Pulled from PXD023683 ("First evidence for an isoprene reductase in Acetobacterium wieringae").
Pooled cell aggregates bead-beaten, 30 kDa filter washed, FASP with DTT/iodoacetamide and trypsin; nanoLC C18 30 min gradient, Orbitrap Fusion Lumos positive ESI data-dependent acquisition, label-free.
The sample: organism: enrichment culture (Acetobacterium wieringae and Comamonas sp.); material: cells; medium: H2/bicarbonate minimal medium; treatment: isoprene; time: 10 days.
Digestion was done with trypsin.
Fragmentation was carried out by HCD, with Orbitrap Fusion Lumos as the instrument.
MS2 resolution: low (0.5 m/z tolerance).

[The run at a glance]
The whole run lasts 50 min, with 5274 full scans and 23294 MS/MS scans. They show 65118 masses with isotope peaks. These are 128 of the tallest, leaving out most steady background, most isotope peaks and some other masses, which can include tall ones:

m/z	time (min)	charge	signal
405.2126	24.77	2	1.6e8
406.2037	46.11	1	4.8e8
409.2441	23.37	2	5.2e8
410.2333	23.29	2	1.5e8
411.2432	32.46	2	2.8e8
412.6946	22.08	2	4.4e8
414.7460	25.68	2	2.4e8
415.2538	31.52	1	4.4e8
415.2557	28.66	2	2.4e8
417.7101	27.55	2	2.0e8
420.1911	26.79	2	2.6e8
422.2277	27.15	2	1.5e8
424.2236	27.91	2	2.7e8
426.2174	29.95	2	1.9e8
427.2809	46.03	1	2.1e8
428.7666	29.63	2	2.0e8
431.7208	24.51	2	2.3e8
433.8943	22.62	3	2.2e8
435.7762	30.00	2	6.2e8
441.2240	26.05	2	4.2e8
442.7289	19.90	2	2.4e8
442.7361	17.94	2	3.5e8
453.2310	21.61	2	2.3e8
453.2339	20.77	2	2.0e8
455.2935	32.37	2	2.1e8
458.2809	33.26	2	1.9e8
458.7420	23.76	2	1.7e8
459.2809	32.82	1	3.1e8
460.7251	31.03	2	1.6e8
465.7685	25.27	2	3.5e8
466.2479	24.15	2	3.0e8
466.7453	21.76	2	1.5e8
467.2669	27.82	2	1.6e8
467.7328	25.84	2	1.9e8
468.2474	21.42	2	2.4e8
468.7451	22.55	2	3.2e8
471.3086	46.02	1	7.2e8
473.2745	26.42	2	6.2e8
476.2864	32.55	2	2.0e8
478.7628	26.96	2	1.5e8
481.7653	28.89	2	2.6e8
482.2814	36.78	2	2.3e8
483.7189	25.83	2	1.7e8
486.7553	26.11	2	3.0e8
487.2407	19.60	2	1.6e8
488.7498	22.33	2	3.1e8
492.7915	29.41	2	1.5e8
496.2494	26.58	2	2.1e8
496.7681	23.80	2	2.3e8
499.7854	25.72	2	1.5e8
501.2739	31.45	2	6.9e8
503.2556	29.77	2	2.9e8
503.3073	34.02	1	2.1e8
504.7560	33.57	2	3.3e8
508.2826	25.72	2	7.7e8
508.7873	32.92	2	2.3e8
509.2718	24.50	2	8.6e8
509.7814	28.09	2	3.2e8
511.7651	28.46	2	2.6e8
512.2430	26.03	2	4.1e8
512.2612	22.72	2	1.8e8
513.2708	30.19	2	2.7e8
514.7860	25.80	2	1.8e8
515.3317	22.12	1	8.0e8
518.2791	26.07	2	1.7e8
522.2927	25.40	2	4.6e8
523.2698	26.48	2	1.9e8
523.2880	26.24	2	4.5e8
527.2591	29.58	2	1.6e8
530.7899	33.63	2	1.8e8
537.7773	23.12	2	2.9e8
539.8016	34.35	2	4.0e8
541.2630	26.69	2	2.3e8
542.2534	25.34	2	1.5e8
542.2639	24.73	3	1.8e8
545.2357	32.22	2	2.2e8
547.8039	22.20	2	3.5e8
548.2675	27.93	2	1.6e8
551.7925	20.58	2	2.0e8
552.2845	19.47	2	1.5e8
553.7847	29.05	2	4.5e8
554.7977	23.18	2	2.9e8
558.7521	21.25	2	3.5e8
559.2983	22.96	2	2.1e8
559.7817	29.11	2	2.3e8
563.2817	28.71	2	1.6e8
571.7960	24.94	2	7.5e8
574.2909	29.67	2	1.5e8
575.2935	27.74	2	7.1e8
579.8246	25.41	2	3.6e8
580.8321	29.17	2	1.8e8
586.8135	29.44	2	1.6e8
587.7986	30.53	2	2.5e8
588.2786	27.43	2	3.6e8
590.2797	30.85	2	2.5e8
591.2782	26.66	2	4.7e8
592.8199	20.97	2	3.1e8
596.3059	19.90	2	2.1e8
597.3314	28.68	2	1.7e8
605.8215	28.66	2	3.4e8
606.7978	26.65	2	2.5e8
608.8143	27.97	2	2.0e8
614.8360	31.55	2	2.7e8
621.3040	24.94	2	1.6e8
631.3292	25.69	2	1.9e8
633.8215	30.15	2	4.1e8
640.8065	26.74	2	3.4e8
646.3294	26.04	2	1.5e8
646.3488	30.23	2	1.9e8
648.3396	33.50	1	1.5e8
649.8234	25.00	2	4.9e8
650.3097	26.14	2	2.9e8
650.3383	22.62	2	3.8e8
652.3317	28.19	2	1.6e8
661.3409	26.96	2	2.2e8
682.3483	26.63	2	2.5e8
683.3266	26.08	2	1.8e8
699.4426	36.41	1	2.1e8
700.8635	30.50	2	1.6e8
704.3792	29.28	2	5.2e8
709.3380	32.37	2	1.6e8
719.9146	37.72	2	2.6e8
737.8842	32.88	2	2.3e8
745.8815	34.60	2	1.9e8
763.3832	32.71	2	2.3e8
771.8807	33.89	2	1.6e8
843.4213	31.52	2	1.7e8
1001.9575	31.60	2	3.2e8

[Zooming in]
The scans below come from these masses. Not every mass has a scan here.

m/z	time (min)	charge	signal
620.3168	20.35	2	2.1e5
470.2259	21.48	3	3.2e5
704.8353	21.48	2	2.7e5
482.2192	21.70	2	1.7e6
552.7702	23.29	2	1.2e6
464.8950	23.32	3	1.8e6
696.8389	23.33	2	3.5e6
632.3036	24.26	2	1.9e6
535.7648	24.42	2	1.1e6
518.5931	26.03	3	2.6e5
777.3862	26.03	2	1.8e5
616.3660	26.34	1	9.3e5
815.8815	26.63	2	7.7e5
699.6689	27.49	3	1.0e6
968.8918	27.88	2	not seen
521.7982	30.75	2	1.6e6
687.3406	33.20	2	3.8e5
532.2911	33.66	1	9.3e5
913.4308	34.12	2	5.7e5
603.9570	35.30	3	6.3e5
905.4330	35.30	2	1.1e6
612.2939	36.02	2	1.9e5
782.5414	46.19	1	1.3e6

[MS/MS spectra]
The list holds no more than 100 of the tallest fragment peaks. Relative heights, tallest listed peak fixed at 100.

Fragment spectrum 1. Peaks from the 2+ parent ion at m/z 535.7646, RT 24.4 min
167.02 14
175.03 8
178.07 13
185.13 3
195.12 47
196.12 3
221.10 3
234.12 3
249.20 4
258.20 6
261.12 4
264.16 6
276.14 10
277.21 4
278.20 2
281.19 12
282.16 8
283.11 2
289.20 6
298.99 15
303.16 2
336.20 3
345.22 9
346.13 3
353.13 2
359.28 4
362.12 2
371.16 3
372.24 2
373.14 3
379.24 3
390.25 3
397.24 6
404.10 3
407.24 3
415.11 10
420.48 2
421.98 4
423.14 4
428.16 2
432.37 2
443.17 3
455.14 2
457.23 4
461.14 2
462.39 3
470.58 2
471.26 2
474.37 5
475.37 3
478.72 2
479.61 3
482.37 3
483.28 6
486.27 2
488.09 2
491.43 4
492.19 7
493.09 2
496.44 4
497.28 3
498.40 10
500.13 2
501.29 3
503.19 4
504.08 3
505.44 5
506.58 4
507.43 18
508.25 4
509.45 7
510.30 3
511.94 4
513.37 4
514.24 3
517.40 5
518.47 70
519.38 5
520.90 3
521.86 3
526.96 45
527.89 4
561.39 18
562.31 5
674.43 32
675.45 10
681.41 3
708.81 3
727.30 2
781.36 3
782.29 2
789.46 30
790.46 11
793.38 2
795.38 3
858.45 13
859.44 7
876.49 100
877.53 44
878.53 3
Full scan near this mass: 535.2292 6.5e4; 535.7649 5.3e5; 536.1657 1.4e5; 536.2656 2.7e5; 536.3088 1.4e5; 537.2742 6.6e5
Assigned peaks: 345.22 is y3 +GLR; 474.37 is y4 +E; 561.39 is y5 +S; 281.19 is y5++; 674.43 is y6 +I; 789.46 is y7 +D; 876.49 is y8 +S; 507.43 is y9++ +H; 195.12 is b2 +GH; 282.16 is b3 +S; 397.24 is b4 +D; 858.45 is y8-H2O; 498.40 is y9-H2O++; 178.07 is b2-NH3; 264.16 is b3-H2O; 379.24 is b4-H2O; 167.02 is a2; 526.96 is parent-H2O++; 562.31 is y5 iso1; 675.45 is y6 iso1; 790.46 is y7 iso1; 877.53 is y8 iso1
Call: GHSDISEGLR
P(correct): 0.99

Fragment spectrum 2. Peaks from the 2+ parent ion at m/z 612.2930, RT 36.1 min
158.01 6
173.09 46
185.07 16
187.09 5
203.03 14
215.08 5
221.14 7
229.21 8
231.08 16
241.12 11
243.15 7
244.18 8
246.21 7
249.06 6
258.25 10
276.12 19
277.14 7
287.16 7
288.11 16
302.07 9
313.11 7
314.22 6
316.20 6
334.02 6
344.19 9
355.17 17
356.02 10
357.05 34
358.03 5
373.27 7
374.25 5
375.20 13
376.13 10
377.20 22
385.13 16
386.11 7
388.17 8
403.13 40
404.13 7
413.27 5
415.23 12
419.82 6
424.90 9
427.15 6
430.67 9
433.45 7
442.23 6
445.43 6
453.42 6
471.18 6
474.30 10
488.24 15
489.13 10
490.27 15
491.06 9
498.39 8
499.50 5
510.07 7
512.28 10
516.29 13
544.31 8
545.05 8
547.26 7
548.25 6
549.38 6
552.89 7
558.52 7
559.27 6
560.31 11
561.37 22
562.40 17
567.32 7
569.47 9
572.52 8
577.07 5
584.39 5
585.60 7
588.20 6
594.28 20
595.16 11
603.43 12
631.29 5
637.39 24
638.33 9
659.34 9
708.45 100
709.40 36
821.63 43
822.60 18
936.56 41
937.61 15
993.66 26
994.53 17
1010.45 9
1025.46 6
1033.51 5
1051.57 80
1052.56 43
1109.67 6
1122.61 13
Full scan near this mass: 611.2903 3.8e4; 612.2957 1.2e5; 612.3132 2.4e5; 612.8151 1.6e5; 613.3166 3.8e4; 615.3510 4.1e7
Assigned peaks: 276.12 is y2 +EK; 377.20 is y3 +T; 490.27 is y4 +L; 637.39 is y5 +F; 708.45 is y6 +A; 821.63 is y7 +I; 936.56 is y8 +D; 993.66 is y9 +G; 231.08 is b2 +N[Deamidated]D; 288.11 is b3 +G; 403.13 is b4 +D; 516.29 is b5 +I; 385.13 is b4-H2O; 203.03 is a2; 375.20 is a4; 559.27 is a6; 488.24 is a5 or y9-H2O++; 603.43 is parent-H2O++; 404.13 is b4 iso1; 638.33 is y5 iso1; 709.40 is y6 iso1; 822.60 is y7 iso1; 937.61 is y8 iso1; 994.53 is y9 iso1
Call: N[Deamidated]DGDIAFLTEK
P(correct): 0.98

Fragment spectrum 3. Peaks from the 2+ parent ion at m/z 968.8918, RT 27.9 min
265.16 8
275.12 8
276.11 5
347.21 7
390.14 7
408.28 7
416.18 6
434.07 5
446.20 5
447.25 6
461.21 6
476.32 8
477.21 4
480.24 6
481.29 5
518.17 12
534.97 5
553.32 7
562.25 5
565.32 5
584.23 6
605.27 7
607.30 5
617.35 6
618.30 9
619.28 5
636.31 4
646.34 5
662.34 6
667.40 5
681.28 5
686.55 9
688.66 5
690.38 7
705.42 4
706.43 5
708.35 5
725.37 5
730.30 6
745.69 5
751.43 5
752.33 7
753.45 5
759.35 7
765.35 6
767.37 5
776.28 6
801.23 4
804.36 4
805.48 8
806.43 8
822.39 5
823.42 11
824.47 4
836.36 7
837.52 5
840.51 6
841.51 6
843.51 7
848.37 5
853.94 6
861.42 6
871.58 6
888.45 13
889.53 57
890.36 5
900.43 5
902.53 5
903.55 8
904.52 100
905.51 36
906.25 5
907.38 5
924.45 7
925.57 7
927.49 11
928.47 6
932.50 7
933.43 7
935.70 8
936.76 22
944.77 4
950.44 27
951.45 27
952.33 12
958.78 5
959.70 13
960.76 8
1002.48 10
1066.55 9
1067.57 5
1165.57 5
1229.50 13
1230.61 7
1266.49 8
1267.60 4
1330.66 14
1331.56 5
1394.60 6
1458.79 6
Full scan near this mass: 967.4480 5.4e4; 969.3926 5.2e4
Assigned peaks: 347.21 is y3 +AEK; 476.32 is y4 +E; 605.27 is y5 +E; 752.33 is y6 +M[Oxidation]; 823.42 is y7 +A; 1066.55 is y9 +NE; 1229.50 is y10 +Y; 1330.66 is y11 +T; 904.52 is y16++; 408.28 is b3 +EYD; 607.30 is b6 +AGA; 708.35 is b7 +T; 805.48 is y7-H2O; 806.43 is y7-NH3; 275.12 is b2-H2O; 390.14 is b3-H2O; 461.21 is b4-H2O; 518.17 is b5-H2O; 690.38 is b7-H2O; 265.16 is a2; 753.45 is y6 iso1; 824.47 is y7 iso1; 1067.57 is y9 iso1; 1230.61 is y10 iso1; 1331.56 is y11 iso1
Call: EYDAGATYNEAM[Oxidation]EEAEK
P(correct): 0.99

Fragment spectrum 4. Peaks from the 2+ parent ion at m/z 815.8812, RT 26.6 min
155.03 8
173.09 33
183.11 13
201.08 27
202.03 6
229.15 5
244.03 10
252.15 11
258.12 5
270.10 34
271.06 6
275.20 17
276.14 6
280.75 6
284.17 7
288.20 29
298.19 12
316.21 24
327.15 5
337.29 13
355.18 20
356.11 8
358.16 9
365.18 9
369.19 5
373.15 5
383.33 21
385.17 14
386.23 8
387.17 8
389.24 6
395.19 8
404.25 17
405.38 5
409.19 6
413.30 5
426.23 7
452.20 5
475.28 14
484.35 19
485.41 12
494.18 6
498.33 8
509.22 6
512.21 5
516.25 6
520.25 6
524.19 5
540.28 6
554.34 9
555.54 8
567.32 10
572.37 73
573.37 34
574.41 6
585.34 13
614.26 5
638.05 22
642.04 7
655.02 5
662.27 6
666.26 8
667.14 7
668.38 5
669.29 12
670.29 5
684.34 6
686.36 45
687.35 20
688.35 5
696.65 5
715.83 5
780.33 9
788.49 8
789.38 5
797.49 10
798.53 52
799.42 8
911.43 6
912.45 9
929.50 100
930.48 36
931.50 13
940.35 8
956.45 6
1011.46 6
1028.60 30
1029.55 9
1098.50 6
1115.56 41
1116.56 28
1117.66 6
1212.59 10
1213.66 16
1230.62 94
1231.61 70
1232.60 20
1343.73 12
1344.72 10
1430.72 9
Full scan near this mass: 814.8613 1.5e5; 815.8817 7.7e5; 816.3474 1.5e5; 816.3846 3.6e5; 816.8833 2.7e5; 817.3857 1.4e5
Assigned peaks: 275.20 is y3 +GAK; 404.25 is y4 +E; 475.28 is y5 +A; 572.37 is y6 +P; 686.36 is y7 +N; 929.50 is y9 +NE; 1028.60 is y10 +V; 1115.56 is y11 +S; 1230.62 is y12 +D; 1343.73 is y13 +I; 1430.72 is y14 +S; 715.83 is y14++; 201.08 is b2 +EA; 288.20 is b3 +S; 516.25 is b5 +ID; 258.12 is y3-NH3; 387.17 is y4-NH3; 554.34 is y6-H2O; 669.29 is y7-NH3; 797.49 is y8-H2O; 911.43 is y9-H2O; 912.45 is y9-NH3; 1011.46 is y10-NH3; 1098.50 is y11-NH3; 1212.59 is y12-H2O; 1213.66 is y12-NH3; 183.11 is b2-H2O; 270.10 is b3-H2O; 383.33 is b4-H2O; 498.33 is b5-H2O; 585.34 is b6-H2O; 684.34 is b7-H2O; 173.09 is a2; 373.15 is a4; 405.38 is y4 iso1; 573.37 is y6 iso1; 670.29 is y7-NH3 iso1; 687.35 is y7 iso1; 930.48 is y9 iso1; 1029.55 is y10 iso1; 1116.56 is y11 iso1; 1231.61 is y12 iso1; 1344.72 is y13 iso1
Call: EASIDSVNENPAEGAK
P(correct): 0.99

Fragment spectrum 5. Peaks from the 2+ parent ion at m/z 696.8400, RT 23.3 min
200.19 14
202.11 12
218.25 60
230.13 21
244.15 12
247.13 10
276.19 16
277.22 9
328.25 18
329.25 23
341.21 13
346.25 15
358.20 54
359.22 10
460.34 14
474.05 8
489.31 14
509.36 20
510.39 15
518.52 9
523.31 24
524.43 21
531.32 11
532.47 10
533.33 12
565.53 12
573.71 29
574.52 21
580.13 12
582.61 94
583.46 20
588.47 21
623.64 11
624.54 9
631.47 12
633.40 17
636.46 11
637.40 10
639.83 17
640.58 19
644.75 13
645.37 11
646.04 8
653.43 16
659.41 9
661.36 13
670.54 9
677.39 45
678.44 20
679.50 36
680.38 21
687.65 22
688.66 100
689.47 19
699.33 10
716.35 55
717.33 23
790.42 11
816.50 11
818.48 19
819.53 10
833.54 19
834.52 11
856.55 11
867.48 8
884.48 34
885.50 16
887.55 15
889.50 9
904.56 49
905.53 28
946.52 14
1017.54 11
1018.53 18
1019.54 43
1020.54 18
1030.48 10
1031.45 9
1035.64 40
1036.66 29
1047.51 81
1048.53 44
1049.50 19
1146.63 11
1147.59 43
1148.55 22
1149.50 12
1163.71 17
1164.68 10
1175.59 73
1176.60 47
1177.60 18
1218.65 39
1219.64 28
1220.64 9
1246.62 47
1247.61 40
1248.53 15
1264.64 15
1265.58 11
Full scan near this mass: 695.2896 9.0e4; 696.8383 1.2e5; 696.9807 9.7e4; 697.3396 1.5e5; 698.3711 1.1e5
Assigned peaks: 218.25 is y2 +AK; 346.25 is y3 +Q; 509.36 is y4 +Y; 677.39 is y6 +PA; 833.54 is y7 +R; 904.56 is y8 +A; 1035.64 is y9 +M; 518.52 is y9++; 1163.71 is y10 +Q; 582.61 is y10++; 639.83 is y11++ +D; 230.13 is b2 +ND; 358.20 is b3 +Q; 489.31 is b4 +M; 716.35 is b6 +AR; 884.48 is b8 +PA; 1047.51 is b9 +Y; 1175.59 is b10 +Q; 1246.62 is b11 +A; 200.19 is y2-H2O; 328.25 is y3-H2O; 329.25 is y3-NH3; 816.50 is y7-NH3; 887.55 is y8-NH3; 1018.53 is y9-NH3; 1146.63 is y10-NH3; 341.21 is b3-NH3; 699.33 is b6-NH3; 867.48 is b8-NH3; 1030.48 is b9-NH3; 202.11 is a2; 359.22 is b3 iso1; 678.44 is y6 iso1; 717.33 is b6 iso1; 834.52 is y7 iso1; 885.50 is b8 iso1; 905.53 is y8 iso1; 1036.66 is y9 iso1; 1048.53 is b9 iso1; 1164.68 is y10 iso1; 1176.60 is b10 iso1; 1247.61 is b11 iso1
Call: NDQMARPAYQAK
P(correct): 0.99

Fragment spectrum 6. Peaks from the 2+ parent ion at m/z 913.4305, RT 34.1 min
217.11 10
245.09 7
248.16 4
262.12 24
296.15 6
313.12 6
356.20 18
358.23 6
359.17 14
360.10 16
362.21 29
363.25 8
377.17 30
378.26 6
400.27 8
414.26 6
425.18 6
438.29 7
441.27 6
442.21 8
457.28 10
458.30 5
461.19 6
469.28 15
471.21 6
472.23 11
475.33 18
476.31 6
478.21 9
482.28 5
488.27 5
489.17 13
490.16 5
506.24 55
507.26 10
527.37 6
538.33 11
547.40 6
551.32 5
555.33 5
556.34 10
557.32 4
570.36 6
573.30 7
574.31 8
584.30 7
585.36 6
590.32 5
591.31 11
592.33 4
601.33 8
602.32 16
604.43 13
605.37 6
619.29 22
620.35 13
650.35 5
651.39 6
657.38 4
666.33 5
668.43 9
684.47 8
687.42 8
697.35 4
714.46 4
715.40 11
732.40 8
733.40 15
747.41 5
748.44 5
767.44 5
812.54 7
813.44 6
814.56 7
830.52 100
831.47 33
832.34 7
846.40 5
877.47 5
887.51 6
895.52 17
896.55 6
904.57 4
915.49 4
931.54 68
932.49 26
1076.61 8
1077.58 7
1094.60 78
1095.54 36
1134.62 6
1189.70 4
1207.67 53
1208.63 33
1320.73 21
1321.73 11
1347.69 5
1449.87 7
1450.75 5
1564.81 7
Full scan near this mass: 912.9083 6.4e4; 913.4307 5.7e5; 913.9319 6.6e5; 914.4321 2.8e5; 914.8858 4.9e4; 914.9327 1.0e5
Assigned peaks: 362.21 is y3 +SQK; 475.33 is y4 +I; 604.43 is y5 +E; 733.40 is y6 +E; 830.52 is y7 +P; 931.54 is y8 +T; 1094.60 is y9 +Y; 1207.67 is y10 +L; 1320.73 is y11 +L; 1449.87 is y12 +E; 1564.81 is y13 +D; 262.12 is b2 +M[Oxidation]N; 377.17 is b3 +D; 506.24 is b4 +E; 619.29 is b5 +L; 732.40 is b6 +L; 895.52 is b7 +Y; 812.54 is y7-H2O; 1189.70 is y10-H2O; 245.09 is b2-NH3; 359.17 is b3-H2O; 360.10 is b3-NH3; 488.27 is b4-H2O; 489.17 is b4-NH3; 601.33 is b5-H2O; 602.32 is b5-NH3; 714.46 is b6-H2O; 877.47 is b7-H2O; 478.21 is a4; 591.31 is a5; 457.28 is y4-H2O or y8-H2O++; 715.40 is b6-NH3 or y6-H2O; 1076.61 is y9-H2O or b9-NH3; 904.57 is parent-H2O++; 363.25 is y3 iso1; 378.26 is b3 iso1; 476.31 is y4 iso1; 490.16 is b4-NH3 iso1; 507.26 is b4 iso1; 605.37 is y5 iso1; 831.47 is y7 iso1; 896.55 is b7 iso1; 932.49 is y8 iso1; 1095.54 is y9 iso1; 1208.63 is y10 iso1; 1321.73 is y11 iso1; 1450.75 is y12 iso1
Call: M[Oxidation]NDELLYTPEEISQK
P(correct): 0.99

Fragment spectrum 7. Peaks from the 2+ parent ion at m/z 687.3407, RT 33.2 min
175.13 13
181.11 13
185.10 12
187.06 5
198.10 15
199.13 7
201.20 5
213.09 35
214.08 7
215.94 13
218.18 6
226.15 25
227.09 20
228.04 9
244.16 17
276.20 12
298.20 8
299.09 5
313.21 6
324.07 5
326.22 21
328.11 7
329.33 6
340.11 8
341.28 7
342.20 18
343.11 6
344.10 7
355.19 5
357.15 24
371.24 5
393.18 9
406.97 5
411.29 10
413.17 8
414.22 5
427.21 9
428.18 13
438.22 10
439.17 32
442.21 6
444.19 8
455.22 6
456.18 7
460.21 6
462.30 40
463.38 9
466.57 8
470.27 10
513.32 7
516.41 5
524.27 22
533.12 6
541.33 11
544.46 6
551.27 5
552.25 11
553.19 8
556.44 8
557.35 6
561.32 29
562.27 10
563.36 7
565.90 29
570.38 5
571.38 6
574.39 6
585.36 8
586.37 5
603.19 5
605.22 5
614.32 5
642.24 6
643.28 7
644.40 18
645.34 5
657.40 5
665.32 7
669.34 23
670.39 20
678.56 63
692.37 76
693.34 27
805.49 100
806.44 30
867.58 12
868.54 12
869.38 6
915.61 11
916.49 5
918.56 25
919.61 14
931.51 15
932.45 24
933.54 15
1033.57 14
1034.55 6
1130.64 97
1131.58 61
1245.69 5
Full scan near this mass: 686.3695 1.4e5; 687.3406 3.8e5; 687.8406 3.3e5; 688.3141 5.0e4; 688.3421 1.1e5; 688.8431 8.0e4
Assigned peaks: 175.13 is y1 +R; 276.20 is y2 +T; 462.30 is y4 +GE; 561.32 is y5 +V; 692.37 is y6 +M; 805.49 is y7 +I; 918.56 is y8 +I; 1033.57 is y9 +D; 1130.64 is y10 +P; 565.90 is y10++; 1245.69 is y11 +D; 244.16 is b2 +QD; 456.18 is b4 +PD; 444.19 is y4-H2O; 226.15 is b2-H2O; 324.07 is b3-NH3; 438.22 is b4-H2O; 439.17 is b4-NH3; 551.27 is b5-H2O; 552.25 is b5-NH3; 665.32 is b6-NH3; 313.21 is a3; 428.18 is a4; 541.33 is a5; 678.56 is parent-H2O++; 463.38 is y4 iso1; 562.27 is y5 iso1; 693.34 is y6 iso1; 806.44 is y7 iso1; 919.61 is y8 iso1; 1034.55 is y9 iso1; 1131.58 is y10 iso1
Call: QDPDIIMVGETR
P(correct): 0.99

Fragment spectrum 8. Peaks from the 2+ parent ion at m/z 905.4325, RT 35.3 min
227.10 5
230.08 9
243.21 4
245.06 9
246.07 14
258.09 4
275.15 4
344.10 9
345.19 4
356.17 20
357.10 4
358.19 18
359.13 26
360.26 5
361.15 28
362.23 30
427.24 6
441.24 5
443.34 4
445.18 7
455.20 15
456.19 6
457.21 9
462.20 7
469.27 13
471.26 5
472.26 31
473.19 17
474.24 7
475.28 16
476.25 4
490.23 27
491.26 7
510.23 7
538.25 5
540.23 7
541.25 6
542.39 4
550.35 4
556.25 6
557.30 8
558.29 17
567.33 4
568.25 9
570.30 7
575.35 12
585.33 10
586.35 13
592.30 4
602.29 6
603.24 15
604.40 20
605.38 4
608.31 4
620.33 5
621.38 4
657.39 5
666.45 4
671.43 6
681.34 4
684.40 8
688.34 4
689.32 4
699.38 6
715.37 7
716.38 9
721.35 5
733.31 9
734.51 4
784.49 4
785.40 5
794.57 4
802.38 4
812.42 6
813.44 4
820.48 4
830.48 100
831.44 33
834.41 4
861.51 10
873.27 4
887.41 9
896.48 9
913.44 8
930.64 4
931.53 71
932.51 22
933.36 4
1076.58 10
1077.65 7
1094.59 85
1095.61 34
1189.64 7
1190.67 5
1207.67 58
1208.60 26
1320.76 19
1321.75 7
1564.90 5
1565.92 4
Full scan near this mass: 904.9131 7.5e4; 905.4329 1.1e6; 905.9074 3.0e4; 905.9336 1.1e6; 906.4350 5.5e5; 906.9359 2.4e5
Relative to scan 6, this peptide measures about 16.00 Da lighter. Recurring here: scan 6's y5, y6, y7, y8, y9, y10, y11 and y13. Moved by the same mass: that scan's b2 to 246.07, b3 to 361.15, b4 to 490.23, b5 to 603.24, b6 to 716.38.
Assigned peaks: 275.15 is y2 +QK; 362.23 is y3 +S; 475.28 is y4 +I; 604.40 is y5 +E; 733.31 is y6 +E; 830.48 is y7 +P; 931.53 is y8 +T; 1094.59 is y9 +Y; 1207.67 is y10 +L; 1320.76 is y11 +L; 1564.90 is y13 +DE; 246.07 is b2 +MN; 361.15 is b3 +D; 490.23 is b4 +E; 603.24 is b5 +L; 716.38 is b6 +L; 715.37 is y6-H2O; 812.42 is y7-H2O; 913.44 is y8-H2O; 1076.58 is y9-H2O; 344.10 is b3-NH3; 472.26 is b4-H2O; 585.33 is b5-H2O; 699.38 is b6-NH3; 861.51 is b7-H2O; 462.20 is a4; 575.35 is a5; 688.34 is a6; 586.35 is b5-NH3 or y5-H2O; 896.48 is parent-H2O++; 476.25 is y4 iso1; 491.26 is b4 iso1; 605.38 is y5 iso1; 734.51 is y6 iso1; 831.44 is y7 iso1; 932.51 is y8 iso1; 1095.61 is y9 iso1; 1208.60 is y10 iso1; 1321.75 is y11 iso1; 1565.92 is y13 iso1
Call: MNDELLYTPEEISQK
P(correct): 0.99

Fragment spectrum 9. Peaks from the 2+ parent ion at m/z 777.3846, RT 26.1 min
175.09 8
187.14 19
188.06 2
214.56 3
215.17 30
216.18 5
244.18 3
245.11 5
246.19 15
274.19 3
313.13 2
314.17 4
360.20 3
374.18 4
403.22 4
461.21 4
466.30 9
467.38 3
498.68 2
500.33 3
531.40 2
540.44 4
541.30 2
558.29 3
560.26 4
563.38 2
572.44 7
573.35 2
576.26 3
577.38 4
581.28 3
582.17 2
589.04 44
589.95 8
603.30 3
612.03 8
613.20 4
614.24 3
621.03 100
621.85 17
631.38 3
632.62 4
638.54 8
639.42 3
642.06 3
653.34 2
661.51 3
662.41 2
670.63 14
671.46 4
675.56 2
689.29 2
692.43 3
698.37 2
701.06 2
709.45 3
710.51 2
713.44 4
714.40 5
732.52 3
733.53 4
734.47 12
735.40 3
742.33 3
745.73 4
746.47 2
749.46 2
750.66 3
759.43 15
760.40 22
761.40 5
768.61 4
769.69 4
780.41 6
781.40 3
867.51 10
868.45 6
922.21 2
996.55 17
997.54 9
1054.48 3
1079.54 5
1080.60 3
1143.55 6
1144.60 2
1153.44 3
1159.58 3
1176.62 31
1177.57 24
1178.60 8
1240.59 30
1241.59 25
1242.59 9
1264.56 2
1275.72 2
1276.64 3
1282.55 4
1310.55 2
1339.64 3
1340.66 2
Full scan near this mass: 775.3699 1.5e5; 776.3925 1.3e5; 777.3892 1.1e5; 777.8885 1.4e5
Assigned peaks: 175.09 is y1 +R; 466.30 is y3 +YK; 581.28 is y4 +D; 709.45 is y5 +Q; 780.41 is y6 +A; 867.51 is y7 +S; 996.55 is y8 +E; 1143.55 is y9 +M[Oxidation]; 1240.59 is y10 +P; 621.03 is y10++; 1339.64 is y11 +V; 670.63 is y11++; 215.17 is b2 +TI; 314.17 is b3 +V; 558.29 is b5 +PM[Oxidation]; 692.43 is y5-NH3; 187.14 is a2; 467.38 is y3 iso1; 781.40 is y6 iso1; 868.45 is y7 iso1; 997.54 is y8 iso1; 1144.60 is y9 iso1; 1241.59 is y10 iso1; 1340.66 is y11 iso1
Call: TIVPM[Oxidation]ESAQDYKR
P(correct): 0.99

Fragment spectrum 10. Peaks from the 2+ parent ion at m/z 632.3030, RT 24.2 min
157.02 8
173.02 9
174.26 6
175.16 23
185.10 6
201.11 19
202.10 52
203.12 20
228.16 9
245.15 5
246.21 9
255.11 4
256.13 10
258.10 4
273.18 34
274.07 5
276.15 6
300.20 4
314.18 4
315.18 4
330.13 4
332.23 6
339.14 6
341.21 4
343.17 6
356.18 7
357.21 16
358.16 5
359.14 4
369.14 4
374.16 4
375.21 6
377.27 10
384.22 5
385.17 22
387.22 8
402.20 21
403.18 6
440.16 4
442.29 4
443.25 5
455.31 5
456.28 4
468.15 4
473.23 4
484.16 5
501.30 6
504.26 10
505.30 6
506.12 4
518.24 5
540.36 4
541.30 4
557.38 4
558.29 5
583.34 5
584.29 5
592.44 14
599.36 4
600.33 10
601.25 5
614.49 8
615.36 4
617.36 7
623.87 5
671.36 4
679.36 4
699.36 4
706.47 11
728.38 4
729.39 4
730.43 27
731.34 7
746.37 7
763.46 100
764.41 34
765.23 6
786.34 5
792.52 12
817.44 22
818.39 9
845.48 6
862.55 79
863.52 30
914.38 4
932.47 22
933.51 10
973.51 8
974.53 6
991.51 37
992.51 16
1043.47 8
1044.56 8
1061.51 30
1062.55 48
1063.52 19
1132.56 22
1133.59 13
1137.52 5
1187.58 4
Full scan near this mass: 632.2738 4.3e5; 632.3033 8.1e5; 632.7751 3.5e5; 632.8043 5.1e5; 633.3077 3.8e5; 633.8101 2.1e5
Assigned peaks: 246.21 is y2 +VK; 377.27 is y3 +M; 505.30 is y4 +Q; 592.44 is y5 +S; 706.47 is y6 +N; 763.46 is y7 +G; 862.55 is y8 +V; 991.51 is y9 +E; 1062.55 is y10 +A; 202.10 is b2 +SN; 273.18 is b3 +A; 402.20 is b4 +E; 501.30 is b5 +V; 558.29 is b6 +G; 228.16 is y2-H2O; 746.37 is y7-NH3; 845.48 is y8-NH3; 973.51 is y9-H2O; 185.10 is b2-NH3; 255.11 is b3-H2O; 256.13 is b3-NH3; 384.22 is b4-H2O; 385.17 is b4-NH3; 540.36 is b6-H2O; 541.30 is b6-NH3; 245.15 is a3; 374.16 is a4; 473.23 is a5; 403.18 is b4 iso1; 764.41 is y7 iso1; 863.52 is y8 iso1; 992.51 is y9 iso1; 1063.52 is y10 iso1
Call: SNAEVGNSQMVK
P(correct): 0.99

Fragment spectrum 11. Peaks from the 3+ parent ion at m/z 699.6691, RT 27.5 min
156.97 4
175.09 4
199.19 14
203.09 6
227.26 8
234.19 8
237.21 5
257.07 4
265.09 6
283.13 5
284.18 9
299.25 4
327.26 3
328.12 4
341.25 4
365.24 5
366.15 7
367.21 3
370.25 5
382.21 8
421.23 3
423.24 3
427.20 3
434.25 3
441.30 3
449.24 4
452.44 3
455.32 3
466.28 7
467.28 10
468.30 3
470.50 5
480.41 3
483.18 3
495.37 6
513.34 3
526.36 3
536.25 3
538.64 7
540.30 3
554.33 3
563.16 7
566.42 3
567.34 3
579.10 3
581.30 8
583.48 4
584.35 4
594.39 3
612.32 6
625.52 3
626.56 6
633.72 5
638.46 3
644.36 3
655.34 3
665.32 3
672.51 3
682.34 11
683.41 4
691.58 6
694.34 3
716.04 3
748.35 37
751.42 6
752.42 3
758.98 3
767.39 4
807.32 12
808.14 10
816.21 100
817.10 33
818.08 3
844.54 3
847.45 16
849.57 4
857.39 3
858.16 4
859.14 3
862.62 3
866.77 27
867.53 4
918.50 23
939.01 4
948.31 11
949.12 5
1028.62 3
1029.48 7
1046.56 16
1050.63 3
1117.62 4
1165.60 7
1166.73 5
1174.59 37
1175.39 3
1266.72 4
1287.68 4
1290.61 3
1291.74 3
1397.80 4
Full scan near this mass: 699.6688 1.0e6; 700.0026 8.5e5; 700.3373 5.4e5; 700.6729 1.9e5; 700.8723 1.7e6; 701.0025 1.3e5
Assigned peaks: 234.19 is y2 +SK; 365.24 is y3 +M; 466.28 is y4 +T; 581.30 is y5 +D; 694.34 is y6 +I; 751.42 is y7 +G; 1290.61 is y12; 767.39 is y14++ +SR; 816.21 is y15++ +P; 948.31 is y17++ +YT; 203.09 is b2 +SD; 366.15 is b3 +Y; 467.28 is b4 +T; 807.32 is b7 +PSR; 175.09 is a2; 866.77 is y16++ or b16++; 468.30 is b4 iso1; 752.42 is y7 iso1; 1291.74 is y12 iso1
Call: SDYTPSRPVTNQGIDTMSK
P(correct): 0.99

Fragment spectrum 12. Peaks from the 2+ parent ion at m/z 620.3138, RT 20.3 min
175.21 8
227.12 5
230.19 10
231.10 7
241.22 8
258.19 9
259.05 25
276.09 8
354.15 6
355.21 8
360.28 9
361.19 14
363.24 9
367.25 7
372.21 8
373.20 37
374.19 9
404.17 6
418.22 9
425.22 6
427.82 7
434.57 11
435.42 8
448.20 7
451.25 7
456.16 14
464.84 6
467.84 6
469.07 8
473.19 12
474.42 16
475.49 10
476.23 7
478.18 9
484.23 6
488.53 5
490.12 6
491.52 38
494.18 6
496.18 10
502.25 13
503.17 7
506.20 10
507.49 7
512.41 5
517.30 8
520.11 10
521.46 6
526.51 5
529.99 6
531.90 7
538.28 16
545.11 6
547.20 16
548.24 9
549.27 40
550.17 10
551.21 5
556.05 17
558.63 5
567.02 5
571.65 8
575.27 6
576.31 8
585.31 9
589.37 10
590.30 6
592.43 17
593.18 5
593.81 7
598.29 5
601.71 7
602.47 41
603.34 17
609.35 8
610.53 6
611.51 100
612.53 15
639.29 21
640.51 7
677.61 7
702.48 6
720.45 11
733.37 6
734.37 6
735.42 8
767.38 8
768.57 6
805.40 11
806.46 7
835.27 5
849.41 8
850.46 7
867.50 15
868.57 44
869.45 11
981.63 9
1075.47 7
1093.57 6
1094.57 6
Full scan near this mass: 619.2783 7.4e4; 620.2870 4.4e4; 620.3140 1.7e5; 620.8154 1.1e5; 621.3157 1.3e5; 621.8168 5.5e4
Assigned peaks: 175.21 is y1 +R; 276.09 is y2 +T; 373.20 is y3 +P; 502.25 is y4 +E; 367.25 is b4; 496.18 is b5 +E; 609.35 is b6 +L; 867.50 is b8 +EE; 258.19 is y2-H2O; 259.05 is y2-NH3; 355.21 is y3-H2O; 484.23 is y4-H2O; 478.18 is b5-H2O; 720.45 is b7-H2O; 849.41 is b8-H2O; 611.51 is parent-H2O++; 374.19 is y3 iso1
Call: [Gln->pyro-Glu]-QALAELEEPTR
P(correct): 0.90

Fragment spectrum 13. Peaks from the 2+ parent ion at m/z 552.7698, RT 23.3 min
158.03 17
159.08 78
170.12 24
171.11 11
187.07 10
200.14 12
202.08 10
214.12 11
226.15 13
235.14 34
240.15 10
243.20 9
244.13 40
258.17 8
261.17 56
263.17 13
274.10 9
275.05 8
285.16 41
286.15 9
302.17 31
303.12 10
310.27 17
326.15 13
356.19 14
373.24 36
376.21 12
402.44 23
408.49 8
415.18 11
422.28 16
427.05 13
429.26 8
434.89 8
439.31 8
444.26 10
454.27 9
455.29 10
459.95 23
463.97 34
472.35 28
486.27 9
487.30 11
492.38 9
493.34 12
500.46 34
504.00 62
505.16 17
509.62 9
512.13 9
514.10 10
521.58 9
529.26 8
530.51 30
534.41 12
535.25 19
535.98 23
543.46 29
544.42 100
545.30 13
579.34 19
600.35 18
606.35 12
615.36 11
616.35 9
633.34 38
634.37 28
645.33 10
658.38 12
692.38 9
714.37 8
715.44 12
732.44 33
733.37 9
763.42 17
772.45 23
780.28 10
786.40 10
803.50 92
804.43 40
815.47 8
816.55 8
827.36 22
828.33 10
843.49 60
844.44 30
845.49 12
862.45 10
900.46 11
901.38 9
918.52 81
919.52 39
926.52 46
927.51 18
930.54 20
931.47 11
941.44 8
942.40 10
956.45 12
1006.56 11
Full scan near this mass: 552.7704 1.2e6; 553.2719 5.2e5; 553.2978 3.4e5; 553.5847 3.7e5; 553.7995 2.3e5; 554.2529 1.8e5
Assigned peaks: 261.17 is y2 +NK; 376.21 is y3 +D; 633.34 is y5 +EK; 732.44 is y6 +V; 803.50 is y7 +A; 402.44 is y7++; 918.52 is y8 +D; 459.95 is y8++; 302.17 is b2 +WD; 373.24 is b3 +A; 472.35 is b4 +V; 243.20 is y2-H2O; 486.27 is y4-H2O; 487.30 is y4-NH3; 615.36 is y5-H2O; 715.44 is y6-NH3; 786.40 is y7-NH3; 900.46 is y8-H2O; 454.27 is b4-H2O; 827.36 is b7-NH3; 941.44 is b8-NH3; 274.10 is a2; 733.37 is y6 iso1; 804.43 is y7 iso1; 828.33 is b7-NH3 iso1; 919.52 is y8 iso1
Call: WDAVEKDNK
P(correct): 0.99

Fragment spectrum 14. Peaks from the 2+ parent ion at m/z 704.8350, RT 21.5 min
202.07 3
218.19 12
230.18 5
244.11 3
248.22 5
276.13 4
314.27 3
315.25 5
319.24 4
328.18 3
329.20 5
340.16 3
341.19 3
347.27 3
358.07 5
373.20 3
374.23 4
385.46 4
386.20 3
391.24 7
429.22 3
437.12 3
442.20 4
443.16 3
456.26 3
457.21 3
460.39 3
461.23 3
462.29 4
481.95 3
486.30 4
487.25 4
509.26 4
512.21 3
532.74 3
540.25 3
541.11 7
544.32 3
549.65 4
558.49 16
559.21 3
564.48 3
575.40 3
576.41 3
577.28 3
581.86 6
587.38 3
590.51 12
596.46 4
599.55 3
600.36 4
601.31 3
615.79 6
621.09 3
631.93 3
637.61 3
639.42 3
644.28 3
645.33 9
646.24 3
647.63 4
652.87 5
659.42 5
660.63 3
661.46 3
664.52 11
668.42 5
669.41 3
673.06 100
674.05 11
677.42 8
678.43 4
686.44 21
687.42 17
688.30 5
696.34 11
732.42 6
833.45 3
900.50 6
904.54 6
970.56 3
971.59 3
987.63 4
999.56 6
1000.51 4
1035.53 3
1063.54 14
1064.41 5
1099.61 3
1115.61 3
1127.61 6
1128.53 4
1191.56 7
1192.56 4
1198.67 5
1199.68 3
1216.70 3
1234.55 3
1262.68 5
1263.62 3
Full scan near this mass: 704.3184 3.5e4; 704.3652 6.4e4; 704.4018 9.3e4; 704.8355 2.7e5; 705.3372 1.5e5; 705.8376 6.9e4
Relative to scan 5, the neutral mass is about 15.99 Da heavier. Recurring here: scan 5's b2, y2, y4, y6, y7 and y8. Shifted by that mass: that scan's b6 to 732.42, b8 to 900.50, b9 to 1063.54, b10 to 1191.56, b11 to 1262.68.
Assigned peaks: 218.19 is y2 +AK; 509.26 is y4 +YQ; 677.42 is y6 +PA; 833.45 is y7 +R; 904.54 is y8 +A; 590.51 is y10++ +QM[Oxidation]; 230.18 is b2 +ND; 732.42 is b6; 900.50 is b8 +PA; 1063.54 is b9 +Y; 1191.56 is b10 +Q; 1262.68 is b11 +A; 329.20 is y3-NH3; 340.16 is b3-H2O; 487.25 is b4-H2O; 559.21 is b5-NH3; 202.07 is a2; 678.43 is y6 iso1; 1064.41 is b9 iso1; 1192.56 is b10 iso1; 1263.62 is b11 iso1
Call: NDQM[Oxidation]ARPAYQAK
P(correct): 0.99

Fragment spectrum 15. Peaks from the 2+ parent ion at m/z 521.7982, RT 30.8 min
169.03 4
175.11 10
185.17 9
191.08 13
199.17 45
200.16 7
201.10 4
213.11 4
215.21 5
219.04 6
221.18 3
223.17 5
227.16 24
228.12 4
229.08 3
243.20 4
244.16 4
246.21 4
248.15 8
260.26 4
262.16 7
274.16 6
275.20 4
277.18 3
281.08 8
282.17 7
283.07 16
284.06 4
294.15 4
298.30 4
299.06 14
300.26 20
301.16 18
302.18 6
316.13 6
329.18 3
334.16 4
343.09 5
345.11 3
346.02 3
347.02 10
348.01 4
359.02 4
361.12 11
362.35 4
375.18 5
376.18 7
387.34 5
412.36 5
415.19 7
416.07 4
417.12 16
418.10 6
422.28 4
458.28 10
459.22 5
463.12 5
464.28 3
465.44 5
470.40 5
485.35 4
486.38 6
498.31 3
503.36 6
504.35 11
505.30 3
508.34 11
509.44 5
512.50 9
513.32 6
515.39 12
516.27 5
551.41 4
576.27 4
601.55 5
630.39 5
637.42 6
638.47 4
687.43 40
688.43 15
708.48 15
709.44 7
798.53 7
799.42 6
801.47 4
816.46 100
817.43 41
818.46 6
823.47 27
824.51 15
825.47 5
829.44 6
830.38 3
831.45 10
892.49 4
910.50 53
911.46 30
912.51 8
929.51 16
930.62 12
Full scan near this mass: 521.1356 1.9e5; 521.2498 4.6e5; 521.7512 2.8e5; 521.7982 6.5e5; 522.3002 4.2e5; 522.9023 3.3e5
Assigned peaks: 175.11 is y1 +R; 274.16 is y2 +V; 387.34 is y3 +L; 515.39 is y4 +Q; 630.39 is y5 +D; 687.43 is y6 +G; 816.46 is y7 +E; 929.51 is y8 +L; 227.16 is b2 +LL; 498.31 is y4-NH3; 798.53 is y7-H2O; 199.17 is a2; 516.27 is y4 iso1; 688.43 is y6 iso1; 817.43 is y7 iso1; 930.62 is y8 iso1
Call: LLEGDQLVR
P(correct): 0.99

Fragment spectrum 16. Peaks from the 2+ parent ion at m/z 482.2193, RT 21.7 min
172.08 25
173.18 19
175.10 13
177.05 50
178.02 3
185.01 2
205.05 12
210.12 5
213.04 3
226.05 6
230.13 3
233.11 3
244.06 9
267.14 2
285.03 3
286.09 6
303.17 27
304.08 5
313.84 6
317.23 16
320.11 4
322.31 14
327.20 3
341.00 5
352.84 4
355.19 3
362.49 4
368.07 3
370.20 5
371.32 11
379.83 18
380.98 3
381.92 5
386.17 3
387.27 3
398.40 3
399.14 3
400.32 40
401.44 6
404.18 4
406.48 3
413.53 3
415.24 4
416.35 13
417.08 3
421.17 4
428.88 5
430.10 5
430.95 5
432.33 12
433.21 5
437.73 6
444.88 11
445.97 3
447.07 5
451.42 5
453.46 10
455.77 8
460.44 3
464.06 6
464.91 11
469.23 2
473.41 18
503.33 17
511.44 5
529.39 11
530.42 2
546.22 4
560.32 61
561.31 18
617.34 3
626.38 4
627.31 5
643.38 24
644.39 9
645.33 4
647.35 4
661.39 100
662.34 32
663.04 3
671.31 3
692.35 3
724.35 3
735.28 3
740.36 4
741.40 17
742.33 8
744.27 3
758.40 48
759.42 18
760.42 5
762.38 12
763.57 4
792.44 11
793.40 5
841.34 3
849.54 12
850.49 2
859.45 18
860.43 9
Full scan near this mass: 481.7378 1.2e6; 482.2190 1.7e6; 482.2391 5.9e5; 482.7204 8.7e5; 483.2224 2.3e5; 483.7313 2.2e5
Assigned peaks: 175.10 is y1 +R; 317.23 is y3 +AA; 432.33 is y4 +D; 503.33 is y5 +A; 560.32 is y6 +G; 661.39 is y7 +T; 792.44 is y8 +M; 849.54 is y9 +G; 172.08 is b2 +NG; 303.17 is b3 +M; 404.18 is b4 +T; 647.35 is b7 +GAD; 415.24 is y4-NH3; 643.38 is y7-H2O; 286.09 is b3-NH3; 386.17 is b4-H2O; 473.41 is parent-H2O++; 561.31 is y6 iso1; 662.34 is y7 iso1; 793.40 is y8 iso1; 850.49 is y9 iso1
Call: NGMTGADAAR
P(correct): 0.99

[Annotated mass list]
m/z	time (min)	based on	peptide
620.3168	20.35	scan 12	[Gln->pyro-Glu]-QALAELEEPTR
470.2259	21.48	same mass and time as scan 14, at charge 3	NDQM[Oxidation]ARPAYQAK
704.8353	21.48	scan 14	NDQM[Oxidation]ARPAYQAK
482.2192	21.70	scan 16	NGMTGADAAR
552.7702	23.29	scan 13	WDAVEKDNK
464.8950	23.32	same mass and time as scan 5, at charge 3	NDQMARPAYQAK
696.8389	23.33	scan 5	NDQMARPAYQAK
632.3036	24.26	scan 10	SNAEVGNSQMVK
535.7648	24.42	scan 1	GHSDISEGLR
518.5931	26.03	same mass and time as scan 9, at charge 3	TIVPM[Oxidation]ESAQDYKR
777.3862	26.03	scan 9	TIVPM[Oxidation]ESAQDYKR
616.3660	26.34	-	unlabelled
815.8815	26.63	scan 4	EASIDSVNENPAEGAK
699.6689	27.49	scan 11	SDYTPSRPVTNQGIDTMSK
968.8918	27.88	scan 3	EYDAGATYNEAM[Oxidation]EEAEK
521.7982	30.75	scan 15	LLEGDQLVR
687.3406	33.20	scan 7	QDPDIIMVGETR
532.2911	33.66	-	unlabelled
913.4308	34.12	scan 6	M[Oxidation]NDELLYTPEEISQK
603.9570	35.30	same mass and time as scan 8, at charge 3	MNDELLYTPEEISQK
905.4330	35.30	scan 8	MNDELLYTPEEISQK
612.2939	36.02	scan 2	N[Deamidated]DGDIAFLTEK
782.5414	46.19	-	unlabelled